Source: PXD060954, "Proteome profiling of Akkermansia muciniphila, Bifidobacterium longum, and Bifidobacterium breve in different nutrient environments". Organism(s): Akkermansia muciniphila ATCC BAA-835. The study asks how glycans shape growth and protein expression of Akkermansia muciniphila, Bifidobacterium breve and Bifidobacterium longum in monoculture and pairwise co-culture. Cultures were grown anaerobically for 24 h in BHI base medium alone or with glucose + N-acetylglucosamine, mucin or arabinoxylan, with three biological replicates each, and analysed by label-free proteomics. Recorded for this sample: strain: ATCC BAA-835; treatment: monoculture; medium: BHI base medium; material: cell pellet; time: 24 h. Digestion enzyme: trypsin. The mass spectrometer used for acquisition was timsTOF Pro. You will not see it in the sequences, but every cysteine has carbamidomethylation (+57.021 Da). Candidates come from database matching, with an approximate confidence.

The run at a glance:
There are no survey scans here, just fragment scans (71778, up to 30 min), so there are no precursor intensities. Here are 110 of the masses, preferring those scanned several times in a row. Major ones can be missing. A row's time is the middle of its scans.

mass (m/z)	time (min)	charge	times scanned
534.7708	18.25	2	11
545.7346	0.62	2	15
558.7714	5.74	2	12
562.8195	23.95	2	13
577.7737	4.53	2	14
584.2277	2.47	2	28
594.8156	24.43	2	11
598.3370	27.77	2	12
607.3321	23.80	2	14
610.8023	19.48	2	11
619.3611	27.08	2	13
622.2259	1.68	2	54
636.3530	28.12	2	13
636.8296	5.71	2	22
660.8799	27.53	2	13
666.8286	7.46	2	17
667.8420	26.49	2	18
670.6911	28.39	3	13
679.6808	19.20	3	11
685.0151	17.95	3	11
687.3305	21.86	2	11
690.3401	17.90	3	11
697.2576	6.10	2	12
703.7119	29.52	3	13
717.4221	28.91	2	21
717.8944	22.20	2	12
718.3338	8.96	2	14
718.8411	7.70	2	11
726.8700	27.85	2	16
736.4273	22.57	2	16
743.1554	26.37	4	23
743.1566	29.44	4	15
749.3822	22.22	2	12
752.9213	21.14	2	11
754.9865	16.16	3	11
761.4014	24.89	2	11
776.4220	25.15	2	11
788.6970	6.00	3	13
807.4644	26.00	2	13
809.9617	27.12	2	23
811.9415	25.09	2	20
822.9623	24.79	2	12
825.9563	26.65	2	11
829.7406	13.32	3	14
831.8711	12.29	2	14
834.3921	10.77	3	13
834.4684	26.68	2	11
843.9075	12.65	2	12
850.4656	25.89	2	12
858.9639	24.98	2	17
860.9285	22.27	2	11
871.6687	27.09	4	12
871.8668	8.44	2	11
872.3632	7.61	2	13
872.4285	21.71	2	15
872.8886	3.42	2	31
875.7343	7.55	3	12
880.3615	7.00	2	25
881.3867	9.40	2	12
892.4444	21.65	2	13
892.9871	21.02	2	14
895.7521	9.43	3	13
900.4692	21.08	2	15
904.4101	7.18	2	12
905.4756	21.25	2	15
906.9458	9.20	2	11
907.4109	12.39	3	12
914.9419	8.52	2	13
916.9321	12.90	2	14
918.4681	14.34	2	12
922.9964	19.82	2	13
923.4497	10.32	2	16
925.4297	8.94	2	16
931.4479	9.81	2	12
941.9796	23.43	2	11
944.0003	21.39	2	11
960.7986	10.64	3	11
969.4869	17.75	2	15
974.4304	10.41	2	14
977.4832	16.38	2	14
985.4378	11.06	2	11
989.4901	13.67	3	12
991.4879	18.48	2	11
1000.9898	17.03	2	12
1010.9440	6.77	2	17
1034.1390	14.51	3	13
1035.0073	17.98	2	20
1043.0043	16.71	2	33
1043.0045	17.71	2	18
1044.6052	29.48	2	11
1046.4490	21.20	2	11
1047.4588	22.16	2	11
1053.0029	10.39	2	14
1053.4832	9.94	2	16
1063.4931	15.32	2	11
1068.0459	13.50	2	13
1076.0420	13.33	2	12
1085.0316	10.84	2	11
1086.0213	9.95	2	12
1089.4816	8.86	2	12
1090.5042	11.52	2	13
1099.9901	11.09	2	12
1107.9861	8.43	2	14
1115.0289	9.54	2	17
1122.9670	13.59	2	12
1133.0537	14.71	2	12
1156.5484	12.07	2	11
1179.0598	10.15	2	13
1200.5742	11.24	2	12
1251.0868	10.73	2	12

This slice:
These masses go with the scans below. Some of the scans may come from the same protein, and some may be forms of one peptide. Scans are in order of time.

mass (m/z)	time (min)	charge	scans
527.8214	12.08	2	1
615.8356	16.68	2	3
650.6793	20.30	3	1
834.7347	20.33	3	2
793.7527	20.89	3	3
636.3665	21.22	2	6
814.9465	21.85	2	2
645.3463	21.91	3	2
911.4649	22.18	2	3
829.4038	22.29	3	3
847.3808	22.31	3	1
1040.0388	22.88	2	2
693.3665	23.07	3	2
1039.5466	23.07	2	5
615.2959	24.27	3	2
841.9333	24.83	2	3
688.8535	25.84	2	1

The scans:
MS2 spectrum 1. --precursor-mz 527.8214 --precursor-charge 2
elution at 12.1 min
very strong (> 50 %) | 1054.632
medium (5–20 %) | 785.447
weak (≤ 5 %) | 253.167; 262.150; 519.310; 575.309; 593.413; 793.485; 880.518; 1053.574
Annotation:
y2 +SR 262.150
y5 +IAE 575.309
y7 +PL 785.447
b5 593.413
b7 +AE 793.485
b8 +S 880.518
b2-NH3 253.167
precursor-NH3²⁺ 519.310
precursor 1054.632
Putative peptide: LRPLIAESR - 99%
Source protein: Fructose-bisphosphate aldolase (Amuc_0721, B2UQ23)

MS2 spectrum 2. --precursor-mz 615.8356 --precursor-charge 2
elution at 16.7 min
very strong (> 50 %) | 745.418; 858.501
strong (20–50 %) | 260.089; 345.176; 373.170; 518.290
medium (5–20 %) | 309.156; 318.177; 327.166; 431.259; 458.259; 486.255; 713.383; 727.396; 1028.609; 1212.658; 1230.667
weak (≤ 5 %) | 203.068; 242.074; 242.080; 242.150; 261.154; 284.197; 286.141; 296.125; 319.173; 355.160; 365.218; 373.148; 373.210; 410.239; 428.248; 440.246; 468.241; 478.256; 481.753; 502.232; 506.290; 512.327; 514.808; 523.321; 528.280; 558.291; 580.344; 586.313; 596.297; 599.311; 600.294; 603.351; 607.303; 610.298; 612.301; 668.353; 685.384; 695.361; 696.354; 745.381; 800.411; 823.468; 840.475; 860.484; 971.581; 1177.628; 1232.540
Annotation:
y3 +GGK 261.154
y4 +G 318.177
y5 +I 431.259
y6 +S 518.290
y8 +QV 745.418
y8²⁺ 373.210
y9 +I 858.501
y10 +I 971.581
y11 +G 1028.609
y11²⁺ 514.808
b2 +SD 203.068
b3 +G 260.089
b4 +I 373.170
b5 +I 486.255
b7 +QV 713.383
b8 +S 800.411
y8-H2O 727.396
y11-NH3²⁺ 506.290
b3-H2O 242.074
b4-H2O 355.160
b5-H2O 468.241
b6-H2O 596.297
b7-H2O 695.361
b7-NH3 696.354
a4 345.176
a5 458.259
a7 685.384
precursor 1230.667
int(IQ) 242.150
int(GII) 284.197
int(DGI) 286.141
int(IQVS) 428.248
Putative peptide: SDGIIQVSIGGGK - 99%
Source protein: Fructose-bisphosphate aldolase (Amuc_0721, B2UQ23)

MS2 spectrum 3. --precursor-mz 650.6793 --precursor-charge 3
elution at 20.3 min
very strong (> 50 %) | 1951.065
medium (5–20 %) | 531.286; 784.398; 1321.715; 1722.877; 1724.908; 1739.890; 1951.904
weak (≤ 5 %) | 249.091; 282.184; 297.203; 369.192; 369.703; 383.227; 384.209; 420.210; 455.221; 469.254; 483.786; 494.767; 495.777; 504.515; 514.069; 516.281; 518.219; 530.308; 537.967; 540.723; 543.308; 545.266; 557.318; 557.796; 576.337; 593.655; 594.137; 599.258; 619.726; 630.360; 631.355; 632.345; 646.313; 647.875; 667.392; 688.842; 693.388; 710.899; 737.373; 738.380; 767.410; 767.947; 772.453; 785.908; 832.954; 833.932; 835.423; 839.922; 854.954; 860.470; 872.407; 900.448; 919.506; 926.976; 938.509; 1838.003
Annotation:
y5 576.337
y8²⁺ +TM[+15.9949]L 469.254
y13²⁺ 784.398
y15 +AT 1739.890
y16²⁺ +I 926.976
b3 +PIA 282.184
b4 +T 383.227
b7 +PEQ 737.373
b8 +Y 900.448
y7-CH4SO 772.453
y8-H2O 919.506
y15-NH3 1722.877
Putative peptide: PIATPEQYITM[+15.9949]LETAKK - 99%
Source protein: Fructose-bisphosphate aldolase (Amuc_0721, B2UQ23)
Probable co-eluting peptide: LLDYIRPDVVHVLADGR, charge 3, m/z 651.03; its peaks: y5 531.286, y6 630.360, y7 767.410, y15 1724.908

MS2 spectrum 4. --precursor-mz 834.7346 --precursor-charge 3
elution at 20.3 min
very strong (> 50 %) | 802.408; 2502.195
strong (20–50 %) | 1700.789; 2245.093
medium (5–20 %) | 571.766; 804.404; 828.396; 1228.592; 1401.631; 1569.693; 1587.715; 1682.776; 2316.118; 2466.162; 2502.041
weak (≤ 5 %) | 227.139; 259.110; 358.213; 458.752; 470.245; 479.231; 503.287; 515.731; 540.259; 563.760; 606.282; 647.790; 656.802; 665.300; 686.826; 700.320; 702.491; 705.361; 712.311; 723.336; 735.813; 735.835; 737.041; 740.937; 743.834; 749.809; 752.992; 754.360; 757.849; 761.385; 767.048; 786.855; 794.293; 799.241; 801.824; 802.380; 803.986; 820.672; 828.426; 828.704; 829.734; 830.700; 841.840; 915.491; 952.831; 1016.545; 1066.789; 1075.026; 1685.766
Annotation:
y4 503.287
y6 +MA 705.361
y7 +P 802.408
y8 +L 915.491
y9 +T 1016.545
y20 2245.093
y21 +A 2316.118
b13²⁺ 700.320
b14²⁺ +S 743.834
b15 +T 1587.715
b16 +L 1700.789
b15-H2O 1569.693
b16-H2O 1682.776
precursor 2502.195
int(PLF) 358.213
Putative peptide: GEAPLFNSHM[+15.9949]LDASTLPMAENLK - 90%
Source protein: Fructose-bisphosphate aldolase (Amuc_0721, B2UQ23)

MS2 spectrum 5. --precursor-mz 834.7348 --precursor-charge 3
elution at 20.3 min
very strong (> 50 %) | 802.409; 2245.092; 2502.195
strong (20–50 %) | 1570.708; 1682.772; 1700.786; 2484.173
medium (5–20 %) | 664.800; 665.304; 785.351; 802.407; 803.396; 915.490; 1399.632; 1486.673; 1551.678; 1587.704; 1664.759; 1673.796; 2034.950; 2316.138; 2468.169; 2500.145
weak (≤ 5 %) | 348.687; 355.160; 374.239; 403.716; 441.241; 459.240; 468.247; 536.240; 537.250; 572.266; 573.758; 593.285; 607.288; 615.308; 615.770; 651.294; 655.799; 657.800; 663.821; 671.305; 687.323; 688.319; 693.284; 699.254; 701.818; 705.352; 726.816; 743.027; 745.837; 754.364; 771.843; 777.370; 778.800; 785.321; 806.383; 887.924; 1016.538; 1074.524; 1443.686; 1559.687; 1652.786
The same precursor as scan 4 and at about the same time. Shared peaks include scan 4's b15, b16, y6, y7, y8, y9, y20 and y21.
Annotation:
y3 +NLK 374.239
y6 +MAE 705.352
y7 +P 802.409
y8 +L 915.490
y9 +T 1016.538
y18 2034.950
y19²⁺ +L 1074.524
y20 +P 2245.092
y21 +A 2316.138
b4 355.160
b5 +L 468.247
b6 +F 615.308
b11²⁺ 607.288
b12²⁺ +D 664.800
b13 +A 1399.632
b14 +S 1486.673
b15 +T 1587.704
b16 +L 1700.786
b12-H2O²⁺ 655.799
b15-NH3 1570.708
b15-H2O²⁺ 785.351
b16-H2O 1682.772
precursor 2502.195
Putative peptide: GEAPLFNSHM[+15.9949]LDASTLPMAENLK - 99%
Source protein: Fructose-bisphosphate aldolase (Amuc_0721, B2UQ23)

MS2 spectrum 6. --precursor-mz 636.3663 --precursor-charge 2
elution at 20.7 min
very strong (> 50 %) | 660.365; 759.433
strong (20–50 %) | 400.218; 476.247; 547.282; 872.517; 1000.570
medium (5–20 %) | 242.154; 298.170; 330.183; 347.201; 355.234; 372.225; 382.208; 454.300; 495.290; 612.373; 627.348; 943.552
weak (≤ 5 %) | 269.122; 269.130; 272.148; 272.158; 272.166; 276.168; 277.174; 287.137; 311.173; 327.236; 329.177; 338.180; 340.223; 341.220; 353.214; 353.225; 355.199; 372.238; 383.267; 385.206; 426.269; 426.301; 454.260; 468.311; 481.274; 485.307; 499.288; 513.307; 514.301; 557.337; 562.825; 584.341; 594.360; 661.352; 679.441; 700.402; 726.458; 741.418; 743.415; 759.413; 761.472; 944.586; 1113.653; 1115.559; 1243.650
Annotation:
y2 +TR 276.168
y3 +A 347.201
y4 +E 476.247
y5 +A 547.282
y6 +L 660.365
y7 +V 759.433
y8 +I 872.517
y9 +A 943.552
y10 +G 1000.570
y11 +L 1113.653
y11²⁺ 557.337
b3 +SAL 272.158
b4 +G 329.177
b5 +A 400.218
b6 +I 513.307
b7 +V 612.373
y3-NH3 330.183
y7-H2O 741.418
y12-NH3²⁺ 584.341
b4-H2O 311.173
b5-H2O 382.208
b6-H2O 495.290
b7-H2O 594.360
a5 372.225
a6 485.307
int(GAIV) 341.220
int(LGAI) 355.234
int(LAEA) 385.206
Putative peptide: SALGAIVLAEATR - 99%
Source protein: Fructose-bisphosphate aldolase (Amuc_0721, B2UQ23)

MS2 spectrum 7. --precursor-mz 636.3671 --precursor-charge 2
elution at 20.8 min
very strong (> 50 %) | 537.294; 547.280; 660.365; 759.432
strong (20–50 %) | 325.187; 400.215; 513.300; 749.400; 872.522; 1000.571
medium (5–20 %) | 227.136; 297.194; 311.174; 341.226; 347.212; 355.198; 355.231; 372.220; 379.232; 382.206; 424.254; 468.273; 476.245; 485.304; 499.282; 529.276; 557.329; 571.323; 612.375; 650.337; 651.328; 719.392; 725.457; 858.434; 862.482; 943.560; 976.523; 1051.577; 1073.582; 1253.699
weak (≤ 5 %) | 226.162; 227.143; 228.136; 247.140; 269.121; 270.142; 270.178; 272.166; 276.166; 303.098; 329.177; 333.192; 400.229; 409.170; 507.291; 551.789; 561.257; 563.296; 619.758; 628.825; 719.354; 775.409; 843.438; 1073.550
The same precursor as scan 6 and at about the same time. Shared peaks include scan 6's y4, y5, y6, y7, y8, y9, y10 and y11²⁺.
Annotation:
y2 +TR 276.166
y4 +EA 476.245
y5 +A 547.280
y6 +L 660.365
y7 +V 759.432
y8 +I 872.522
y9 +A 943.560
y10 +G 1000.571
y11²⁺ +L 557.329
b3 +SAL 272.166
b4 +G 329.177
b5 +A 400.215
b6 +I 513.300
b7 +V 612.375
b8 +L 725.457
y5-H2O 529.276
b4-H2O 311.174
b5-H2O 382.206
a5 372.220
a6 485.304
int(LGAI) 355.231
Putative peptide: SALGAIVLAEATR - 99%
Source protein: Fructose-bisphosphate aldolase (Amuc_0721, B2UQ23)

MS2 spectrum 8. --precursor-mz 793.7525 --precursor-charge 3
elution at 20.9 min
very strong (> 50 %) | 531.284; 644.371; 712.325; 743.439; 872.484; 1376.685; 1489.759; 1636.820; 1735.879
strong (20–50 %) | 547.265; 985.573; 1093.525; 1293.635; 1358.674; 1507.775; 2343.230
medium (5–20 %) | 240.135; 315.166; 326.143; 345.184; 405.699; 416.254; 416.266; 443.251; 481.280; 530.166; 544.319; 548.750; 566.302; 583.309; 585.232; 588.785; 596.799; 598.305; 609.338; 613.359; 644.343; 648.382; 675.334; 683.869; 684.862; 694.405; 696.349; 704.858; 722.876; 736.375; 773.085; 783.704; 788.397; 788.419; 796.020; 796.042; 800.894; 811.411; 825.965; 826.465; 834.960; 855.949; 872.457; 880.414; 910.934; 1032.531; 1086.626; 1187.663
Annotation:
y4 416.266
y5 +N[+0.9840] 531.284
y6 +I 644.371
y7 +V 743.439
y8 +E 872.484
y9 +I 985.573
y10 +T 1086.626
y11 +T 1187.663
b3 +KEG 315.166
b6 +YAY 712.325
b8 +PA 880.414
b10 +VN 1093.525
b10²⁺ 547.265
b11²⁺ +V 596.799
b12 +T 1293.635
b14 +TI 1507.775
b15 +E 1636.820
b16 +V 1735.879
y16-NH3²⁺ 825.965
b2-H2O 240.135
b13-H2O 1376.685
b14-H2O 1489.759
int(TIEV) 443.251
y16-NH3²⁺ iso1 826.465
Putative peptide: KEGYAYPAVNVTTIEVIN[+0.9840]GALR - 95%
Source protein: Fructose-bisphosphate aldolase (Amuc_0721, B2UQ23)

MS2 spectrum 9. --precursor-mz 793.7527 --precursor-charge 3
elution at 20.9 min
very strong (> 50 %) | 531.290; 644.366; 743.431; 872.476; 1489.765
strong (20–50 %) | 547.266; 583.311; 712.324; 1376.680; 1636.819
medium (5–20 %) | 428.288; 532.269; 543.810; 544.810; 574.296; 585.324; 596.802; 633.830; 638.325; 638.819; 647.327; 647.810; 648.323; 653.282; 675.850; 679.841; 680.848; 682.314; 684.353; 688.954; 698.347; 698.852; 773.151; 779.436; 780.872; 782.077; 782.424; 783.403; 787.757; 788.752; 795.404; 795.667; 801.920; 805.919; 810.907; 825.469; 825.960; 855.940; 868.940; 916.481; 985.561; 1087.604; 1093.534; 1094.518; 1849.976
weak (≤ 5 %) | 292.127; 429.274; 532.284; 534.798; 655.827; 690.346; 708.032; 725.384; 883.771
Same precursor as scan 8 and at about the same time. Shared peaks include scan 8's b10²⁺, b11²⁺, b15, y5, y6, y7, y8 and y9.
Annotation:
y5 531.290
y6 +I 644.366
y7 +V 743.431
y8 +E 872.476
y9 +I 985.561
y10²⁺ +T 543.810
b6 712.324
b10 1093.534
b10²⁺ 547.266
b11²⁺ +V 596.802
b12²⁺ +T 647.327
b15 +TIE 1636.819
y10-H2O²⁺ 534.798
y11-H2O²⁺ 585.324
y16-H2O²⁺ 825.469
y16-NH3²⁺ 825.960
b12-H2O²⁺ 638.325
b12-NH3²⁺ 638.819
b13-H2O 1376.680
b14-H2O 1489.765
b17-NH3²⁺ 916.481
precursor-H2O³⁺ 787.757
int(GYA) 292.127
Putative peptide: KEGYAYPAVNVTTIEVIN[+0.9840]GALR - 80% or another sequence or form - 20%
Source protein: Fructose-bisphosphate aldolase (Amuc_0721, B2UQ23), if the peptide is right

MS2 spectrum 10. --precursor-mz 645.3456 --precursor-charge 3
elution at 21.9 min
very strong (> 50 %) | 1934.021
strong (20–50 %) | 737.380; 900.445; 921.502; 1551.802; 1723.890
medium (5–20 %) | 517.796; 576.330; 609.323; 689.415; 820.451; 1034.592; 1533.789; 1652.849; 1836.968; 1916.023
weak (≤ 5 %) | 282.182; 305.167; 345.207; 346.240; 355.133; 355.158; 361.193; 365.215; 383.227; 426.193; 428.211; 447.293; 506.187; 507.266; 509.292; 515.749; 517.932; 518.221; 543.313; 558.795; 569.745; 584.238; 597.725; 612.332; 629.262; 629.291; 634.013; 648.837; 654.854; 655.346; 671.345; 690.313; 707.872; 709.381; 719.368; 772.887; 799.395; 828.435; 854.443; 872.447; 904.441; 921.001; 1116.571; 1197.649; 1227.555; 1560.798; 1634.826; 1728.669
Relative to scan 3, this peptide measures about 16.00 Da lighter. Recurring here: scan 3's b3, b4, b7, b8 and y5. Shifted by that mass: scan 3's y15 to 1723.890.
Annotation:
y3 +AKK 346.240
y4 +T 447.293
y5 +E 576.330
y6 +L 689.415
y6²⁺ 345.207
y7 +M 820.451
y8 +T 921.502
y9 +I 1034.592
y9²⁺ 517.796
y10 +Y 1197.649
y13 +PEQ 1551.802
y14 +T 1652.849
y15 +A 1723.890
y16 +I 1836.968
b3 +PIA 282.182
b4 +T 383.227
b6 +PE 609.323
b7 +Q 737.380
b8 +Y 900.445
y9-NH3²⁺ 509.292
y11-NH3²⁺ 654.854
y13-H2O 1533.789
y14-H2O 1634.826
b4-H2O 365.215
b7-H2O 719.368
a7 709.381
a8 872.447
precursor 1934.021
int(PEQ) 355.158
int(PEQY) 518.221
Putative peptide: PIATPEQYITMLETAKK - 99%
Source protein: Fructose-bisphosphate aldolase (Amuc_0721, B2UQ23)

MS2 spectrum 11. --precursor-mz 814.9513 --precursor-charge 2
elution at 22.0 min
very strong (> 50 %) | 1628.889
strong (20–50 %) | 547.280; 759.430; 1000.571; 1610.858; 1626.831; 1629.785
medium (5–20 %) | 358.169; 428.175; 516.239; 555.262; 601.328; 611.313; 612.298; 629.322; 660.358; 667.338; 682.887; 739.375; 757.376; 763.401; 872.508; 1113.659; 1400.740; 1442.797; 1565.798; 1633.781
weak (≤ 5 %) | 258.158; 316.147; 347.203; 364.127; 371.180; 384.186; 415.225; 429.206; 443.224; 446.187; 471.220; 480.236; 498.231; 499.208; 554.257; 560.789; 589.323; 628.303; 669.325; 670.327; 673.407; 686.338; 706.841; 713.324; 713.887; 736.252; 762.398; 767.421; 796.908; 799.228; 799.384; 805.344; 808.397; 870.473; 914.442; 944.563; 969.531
Against scan 7, the neutral mass is about 357.17 Da heavier. The peaks in common include that scan's y5, y6, y7, y8 and y10. Moved by the same mass: scan 7's b3 to 629.322 (b7 here), b4 to 686.338 (b8 here), b5 to 757.376 (b9 here), b6 to 870.473 (b10 here), b7 to 969.531 (b11 here).
Annotation:
y3 +ATR 347.203
y5 +AE 547.280
y6 +L 660.358
y7 +V 759.430
y8 +I 872.508
y10 +GA 1000.571
y11 +L 1113.659
y15 1442.797
b4 358.169
b6 +SA 516.239
b7 +L 629.322
b8 +G 686.338
b9 +A 757.376
b10 +I 870.473
b11 +V 969.531
y2-H2O 258.158
b5-NH3 428.175
b6-H2O 498.231
b6-NH3 499.208
b7-H2O 611.313
b7-NH3 612.298
b8-NH3 669.325
b9-H2O 739.375
a7 601.328
precursor 1628.889
Putative peptide: SVGNSALGAIVLAEATR - 99%
Source protein: Fructose-bisphosphate aldolase (Amuc_0721, B2UQ23)

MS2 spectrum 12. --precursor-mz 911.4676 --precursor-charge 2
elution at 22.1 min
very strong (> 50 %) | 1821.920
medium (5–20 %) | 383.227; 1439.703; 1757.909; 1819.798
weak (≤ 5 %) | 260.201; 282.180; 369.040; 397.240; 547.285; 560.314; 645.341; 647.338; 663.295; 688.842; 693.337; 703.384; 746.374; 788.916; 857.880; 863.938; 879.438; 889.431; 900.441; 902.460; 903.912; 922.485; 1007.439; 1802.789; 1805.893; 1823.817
Compared with scan 3, this peptide measures about 128.10 Da lighter. Shared peaks include that scan's b3, b4 and b8.
Annotation:
y8 922.485
y12 1439.703
b3 +PIA 282.180
b4 +T 383.227
b8 900.441
precursor-H2O²⁺ 902.460
precursor 1821.920
Putative peptide: PIATPEQYITM[+15.9949]LETAK - 60% or another sequence or form - 40%
Source protein: Fructose-bisphosphate aldolase (Amuc_0721, B2UQ23), if the peptide is right

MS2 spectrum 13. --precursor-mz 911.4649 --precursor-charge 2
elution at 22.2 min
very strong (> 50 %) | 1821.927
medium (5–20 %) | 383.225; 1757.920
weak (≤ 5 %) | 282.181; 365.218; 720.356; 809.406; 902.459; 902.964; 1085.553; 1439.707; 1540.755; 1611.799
Against scan 3, the neutral mass is about 128.10 Da lighter. Recurring here: scan 3's b3 and b4. Shifted by that mass, divided by the ion's charge: that scan's y13²⁺ to 720.356 (y12²⁺ here), y15 to 1611.799 (y14 here).
Annotation:
y7 809.406
y9 +YI 1085.553
y12 +PEQ 1439.707
y12²⁺ 720.356
y13 +T 1540.755
y14 +A 1611.799
b3 +PIA 282.181
b4 +T 383.225
b4-H2O 365.218
precursor-H2O²⁺ 902.459
precursor 1821.927
precursor-H2O²⁺ iso1 902.964
Putative peptide: PIATPEQYITM[+15.9949]LETAK - 90%
Source protein: Fructose-bisphosphate aldolase (Amuc_0721, B2UQ23)

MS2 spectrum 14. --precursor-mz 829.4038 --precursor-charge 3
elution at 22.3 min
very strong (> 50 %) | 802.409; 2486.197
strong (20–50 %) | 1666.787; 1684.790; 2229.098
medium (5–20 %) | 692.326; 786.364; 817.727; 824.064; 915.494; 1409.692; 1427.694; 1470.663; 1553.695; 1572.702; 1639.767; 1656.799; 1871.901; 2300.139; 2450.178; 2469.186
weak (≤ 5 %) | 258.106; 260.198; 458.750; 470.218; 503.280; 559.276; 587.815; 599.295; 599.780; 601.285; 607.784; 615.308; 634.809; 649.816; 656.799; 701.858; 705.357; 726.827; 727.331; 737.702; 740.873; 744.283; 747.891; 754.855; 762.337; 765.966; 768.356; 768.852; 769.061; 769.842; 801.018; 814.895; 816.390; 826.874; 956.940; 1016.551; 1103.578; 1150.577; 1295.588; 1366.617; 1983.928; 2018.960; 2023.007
Relative to scan 4, this peptide measures about 15.99 Da lighter. The peaks in common include that scan's y4, y6, y7, y8 and y9. Moved by the same mass, divided by the ion's charge: scan 4's b13²⁺ to 692.326, b16 to 1684.790, y20 to 2229.098, y21 to 2300.139.
Annotation:
y2 +LK 260.198
y4 +EN 503.280
y6 +MA 705.357
y7 +P 802.409
y8 +L 915.494
y9 +T 1016.551
y10 +S 1103.578
y11²⁺ +A 587.815
y13²⁺ +LD 701.858
y17 1871.901
y18 +F 2018.960
y20 +PL 2229.098
y21 +A 2300.139
y21²⁺ 1150.577
b3 +GEA 258.106
b6 +PLF 615.308
b8 +NS 816.390
b11²⁺ +HML 599.295
b12²⁺ +D 656.799
b13²⁺ +A 692.326
b14 +S 1470.663
b15²⁺ +T 786.364
b16 +L 1684.790
b18²⁺ +PM 956.940
b19 +A 1983.928
b12-NH3 1295.588
b13-NH3 1366.617
b14-H2O²⁺ 726.827
b14-NH3²⁺ 727.331
b15-H2O 1553.695
b16-H2O 1666.787
a16 1656.799
precursor 2486.197
Putative peptide: GEAPLFNSHMLDASTLPMAENLK - 99%
Source protein: Fructose-bisphosphate aldolase (Amuc_0721, B2UQ23)

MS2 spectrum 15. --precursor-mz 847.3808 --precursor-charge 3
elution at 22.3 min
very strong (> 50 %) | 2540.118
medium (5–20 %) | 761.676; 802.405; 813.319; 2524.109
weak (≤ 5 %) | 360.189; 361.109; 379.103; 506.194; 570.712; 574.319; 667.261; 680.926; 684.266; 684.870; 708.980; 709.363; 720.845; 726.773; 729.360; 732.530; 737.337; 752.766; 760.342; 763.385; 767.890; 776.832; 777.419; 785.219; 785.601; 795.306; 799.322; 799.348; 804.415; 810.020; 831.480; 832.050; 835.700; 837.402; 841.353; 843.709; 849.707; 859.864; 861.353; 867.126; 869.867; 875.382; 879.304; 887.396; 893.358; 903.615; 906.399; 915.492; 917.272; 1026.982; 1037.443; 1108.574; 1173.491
Annotation:
y5 574.319
y7 +PM 802.405
y8 +L 915.492
y13²⁺ 720.845
y16²⁺ +SHM[+15.9949] 906.399
b7 729.360
b15²⁺ 813.319
b16²⁺ +L 869.867
b8-NH3 799.348
b16-NH3²⁺ 861.353
Putative peptide: GEAPLFNSHM[+15.9949]LDASTLPMAENLK plus a calcium ion in place of two protons (+37.947 Da), site not determined - 40% or another sequence or form - 60%
Source protein: Fructose-bisphosphate aldolase (Amuc_0721, B2UQ23), if the peptide is right

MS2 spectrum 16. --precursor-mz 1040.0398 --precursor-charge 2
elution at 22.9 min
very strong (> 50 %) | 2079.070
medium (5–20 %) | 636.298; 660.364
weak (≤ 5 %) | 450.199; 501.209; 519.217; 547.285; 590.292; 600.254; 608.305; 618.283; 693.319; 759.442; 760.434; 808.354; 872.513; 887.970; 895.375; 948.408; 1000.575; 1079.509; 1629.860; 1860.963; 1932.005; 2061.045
Relative to scan 11, this peptide measures about 450.18 Da heavier. Shared peaks include scan 11's y5, y6, y7, y8 and y10. Moved by the same mass: scan 11's b4 to 808.354 (b9 here), b7 to 1079.509 (b12 here).
Annotation:
y5 547.285
y6 +L 660.364
y7 +V 759.442
y8 +I 872.513
y10 +GA 1000.575
y17 1629.860
y20 +SGS 1860.963
y21 +A 1932.005
b5 450.199
b7 +SV 636.298
b8 +G 693.319
b9 +N[+0.9840] 808.354
b10 +S 895.375
b12 +AL 1079.509
b6-H2O 519.217
b7-H2O 618.283
b11-H2O 948.408
a7 608.305
precursor 2079.070
Putative peptide: FASGSSVGN[+0.9840]SALGAIVLAEATR - 98%
Source protein: Fructose-bisphosphate aldolase (Amuc_0721, B2UQ23)

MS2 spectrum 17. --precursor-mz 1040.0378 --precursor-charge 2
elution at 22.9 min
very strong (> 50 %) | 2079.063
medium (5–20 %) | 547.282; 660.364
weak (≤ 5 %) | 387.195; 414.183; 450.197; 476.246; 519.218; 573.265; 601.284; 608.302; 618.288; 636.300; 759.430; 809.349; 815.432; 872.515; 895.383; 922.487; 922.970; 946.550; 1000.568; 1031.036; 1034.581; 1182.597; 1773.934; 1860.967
Same precursor as scan 16 and at about the same time. Shared peaks include that scan's b7, b10, y5, y6, y7, y8, y10 and y20.
Annotation:
y4 476.246
y5 +A 547.282
y6 +L 660.364
y7 +V 759.430
y8 +I 872.515
y10 +GA 1000.568
y17²⁺ 815.432
y19 +GS 1773.934
y20 +S 1860.967
b5 450.197
b7 +SV 636.300
b10 +GN[+0.9840]S 895.383
y20-NH3²⁺ 922.487
b6-H2O 519.218
b7-H2O 618.288
a7 608.302
precursor-H2O²⁺ 1031.036
precursor 2079.063
Putative peptide: FASGSSVGN[+0.9840]SALGAIVLAEATR - 90%
Source protein: Fructose-bisphosphate aldolase (Amuc_0721, B2UQ23)

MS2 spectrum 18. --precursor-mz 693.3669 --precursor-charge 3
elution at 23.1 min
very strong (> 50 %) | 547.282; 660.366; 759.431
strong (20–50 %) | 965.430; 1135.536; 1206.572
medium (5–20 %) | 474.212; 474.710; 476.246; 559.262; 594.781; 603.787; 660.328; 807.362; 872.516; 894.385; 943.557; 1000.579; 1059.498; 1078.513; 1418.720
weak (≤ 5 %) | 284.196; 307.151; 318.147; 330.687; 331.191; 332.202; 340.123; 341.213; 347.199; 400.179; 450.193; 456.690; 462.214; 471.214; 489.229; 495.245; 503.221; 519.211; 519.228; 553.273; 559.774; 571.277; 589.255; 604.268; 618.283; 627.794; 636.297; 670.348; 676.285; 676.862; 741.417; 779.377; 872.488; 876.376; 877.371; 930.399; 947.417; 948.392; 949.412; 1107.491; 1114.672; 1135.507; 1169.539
Compared with scan 17, this peptide measures about 0.98 Da lighter. Recurring here: that scan's b5, b7, y4, y5, y6, y7, y8 and y10. Shifted by that mass: that scan's b10 to 894.385.
Annotation:
y3 +ATR 347.199
y4 +E 476.246
y5 +A 547.282
y6 +L 660.366
y6²⁺ 330.687
y7 +V 759.431
y8 +I 872.516
y9 +A 943.557
y10 +G 1000.579
b5 450.193
b7 +SV 636.297
b9 +GN 807.362
b10 +S 894.385
b11 +A 965.430
b12 +L 1078.513
b13 +G 1135.536
b14 +A 1206.572
b16 +IV 1418.720
y7-H2O 741.417
b7-H2O 618.283
b10-H2O 876.376
b10-NH3 877.371
b11-H2O 947.417
b11-NH3 948.392
int(AIV) 284.196
Putative peptide: FASGSSVGNSALGAIVLAEATR - 99%
Source protein: Fructose-bisphosphate aldolase (Amuc_0721, B2UQ23)

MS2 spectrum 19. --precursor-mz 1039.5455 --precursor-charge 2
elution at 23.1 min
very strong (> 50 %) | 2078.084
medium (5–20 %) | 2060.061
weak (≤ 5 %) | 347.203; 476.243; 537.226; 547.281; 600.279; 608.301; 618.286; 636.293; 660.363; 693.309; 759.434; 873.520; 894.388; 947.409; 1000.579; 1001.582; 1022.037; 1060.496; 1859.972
The same neutral mass as scan 18, at another charge and at about the same time. The peaks in common include that scan's b7, b10, y3, y4, y5, y6, y7 and y10.
Annotation:
y3 +ATR 347.203
y4 +E 476.243
y5 +A 547.281
y6 +L 660.363
y7 +V 759.434
y10 +GAI 1000.579
y20 1859.972
b6 537.226
b7 +V 636.293
b8 +G 693.309
b10 +NS 894.388
b7-H2O 618.286
b11-H2O 947.409
b12-H2O 1060.496
a7 608.301
precursor 2078.084
Putative peptide: FASGSSVGNSALGAIVLAEATR - 99%
Source protein: Fructose-bisphosphate aldolase (Amuc_0721, B2UQ23)

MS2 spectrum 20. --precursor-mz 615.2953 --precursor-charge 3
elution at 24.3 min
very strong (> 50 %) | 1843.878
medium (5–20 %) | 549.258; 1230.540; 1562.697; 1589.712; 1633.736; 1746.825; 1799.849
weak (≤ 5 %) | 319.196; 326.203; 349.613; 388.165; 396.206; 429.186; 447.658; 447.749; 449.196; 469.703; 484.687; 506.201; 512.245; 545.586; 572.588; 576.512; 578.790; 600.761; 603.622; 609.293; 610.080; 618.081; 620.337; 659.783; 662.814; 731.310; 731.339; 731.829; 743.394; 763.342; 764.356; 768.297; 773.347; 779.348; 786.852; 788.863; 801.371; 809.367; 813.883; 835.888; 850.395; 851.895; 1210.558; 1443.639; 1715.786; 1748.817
Annotation:
y3 +TAK 319.196
y12²⁺ 731.339
y13 +T 1562.697
y14 +A 1633.736
y15 +I 1746.825
y12-H2O 1443.639
y13-NH3²⁺ 773.347
precursor-H2O³⁺ 609.293
precursor 1843.878
Putative peptide: PIATPEQYITMLETAK with a calcium ion in place of two protons (+37.947 Da) (unlocalised) - 40% or another sequence or form - 60%
Source protein: Fructose-bisphosphate aldolase (Amuc_0721, B2UQ23), if the peptide is right

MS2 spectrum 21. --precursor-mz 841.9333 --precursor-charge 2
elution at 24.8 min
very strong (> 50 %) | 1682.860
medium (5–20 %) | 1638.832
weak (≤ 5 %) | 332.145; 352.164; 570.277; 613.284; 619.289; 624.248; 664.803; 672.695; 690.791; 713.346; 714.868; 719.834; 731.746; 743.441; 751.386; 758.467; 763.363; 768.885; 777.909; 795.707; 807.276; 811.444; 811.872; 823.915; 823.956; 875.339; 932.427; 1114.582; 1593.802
Annotation: none
Putative peptide: none found

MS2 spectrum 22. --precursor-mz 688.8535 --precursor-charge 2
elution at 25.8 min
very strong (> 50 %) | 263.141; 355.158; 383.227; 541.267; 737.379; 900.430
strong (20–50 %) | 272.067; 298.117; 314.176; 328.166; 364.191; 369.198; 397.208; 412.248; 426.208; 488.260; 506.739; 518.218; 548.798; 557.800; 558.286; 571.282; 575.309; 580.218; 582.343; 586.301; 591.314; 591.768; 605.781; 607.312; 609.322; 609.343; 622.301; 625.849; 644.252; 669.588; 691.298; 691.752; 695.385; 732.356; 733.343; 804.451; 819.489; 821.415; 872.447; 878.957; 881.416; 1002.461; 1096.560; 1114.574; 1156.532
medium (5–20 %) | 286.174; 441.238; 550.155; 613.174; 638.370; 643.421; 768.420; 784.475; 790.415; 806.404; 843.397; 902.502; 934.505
Against scan 10, this peptide measures about 557.32 Da lighter. Recurring here: scan 10's b4, b6 and b7.
Annotation:
y2 +ML 263.141
y3 +T 364.191
b4 383.227
b6 +PE 609.322
b7 +Q 737.379
b10 +YIT 1114.574
b6-H2O 591.314
b10-H2O 1096.560
int(IAT) 286.174
int(PEQ) 355.158
int(PEQYIT) 732.356
Putative peptide: PIATPEQYITML - 90%
Source protein: Fructose-bisphosphate aldolase (Amuc_0721, B2UQ23)

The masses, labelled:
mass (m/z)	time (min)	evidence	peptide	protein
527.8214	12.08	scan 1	LRPLIAESR	Fructose-bisphosphate aldolase (B2UQ23)
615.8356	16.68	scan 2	SDGIIQVSIGGGK	Fructose-bisphosphate aldolase (B2UQ23)
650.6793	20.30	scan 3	PIATPEQYITM[+15.9949]LETAKK	Fructose-bisphosphate aldolase (B2UQ23)
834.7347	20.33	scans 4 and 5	GEAPLFNSHM[+15.9949]LDASTLPMAENLK	Fructose-bisphosphate aldolase (B2UQ23)
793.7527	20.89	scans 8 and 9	KEGYAYPAVNVTTIEVIN[+0.9840]GALR	Fructose-bisphosphate aldolase (B2UQ23)
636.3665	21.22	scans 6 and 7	SALGAIVLAEATR	Fructose-bisphosphate aldolase (B2UQ23)
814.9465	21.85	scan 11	SVGNSALGAIVLAEATR	Fructose-bisphosphate aldolase (B2UQ23)
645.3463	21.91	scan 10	PIATPEQYITMLETAKK	Fructose-bisphosphate aldolase (B2UQ23)
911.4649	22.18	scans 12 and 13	PIATPEQYITM[+15.9949]LETAK	Fructose-bisphosphate aldolase (B2UQ23)
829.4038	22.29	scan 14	GEAPLFNSHMLDASTLPMAENLK	Fructose-bisphosphate aldolase (B2UQ23)
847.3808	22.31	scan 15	GEAPLFNSHM[+15.9949]LDASTLPMAENLK, carrying a calcium ion in place of two protons (+37.947 Da) at an undetermined site (only a guess)	Fructose-bisphosphate aldolase (B2UQ23), if the peptide is right
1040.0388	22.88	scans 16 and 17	FASGSSVGN[+0.9840]SALGAIVLAEATR	Fructose-bisphosphate aldolase (B2UQ23)
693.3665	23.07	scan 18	FASGSSVGNSALGAIVLAEATR	Fructose-bisphosphate aldolase (B2UQ23)
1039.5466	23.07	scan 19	FASGSSVGNSALGAIVLAEATR	Fructose-bisphosphate aldolase (B2UQ23)
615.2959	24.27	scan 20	PIATPEQYITMLETAK and a calcium ion in place of two protons (+37.947 Da), position not fixed by the fragments (only a guess)	Fructose-bisphosphate aldolase (B2UQ23), if the peptide is right
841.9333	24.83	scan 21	unknown	-
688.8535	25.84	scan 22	PIATPEQYITML	Fructose-bisphosphate aldolase (B2UQ23)

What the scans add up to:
- Scans 1, 2, 3, 4, 5, 6, 7, 8, 10, 11, 13, 14, 16, 17, 18, 19 and 22: 10 peptides of Fructose-bisphosphate aldolase (Amuc_0721, B2UQ23). These scans cover residues 2-39, 46-80, 106-114 and 120-142 of its 343 residues. Scans 9, 12, 15 and 20 may belong here too.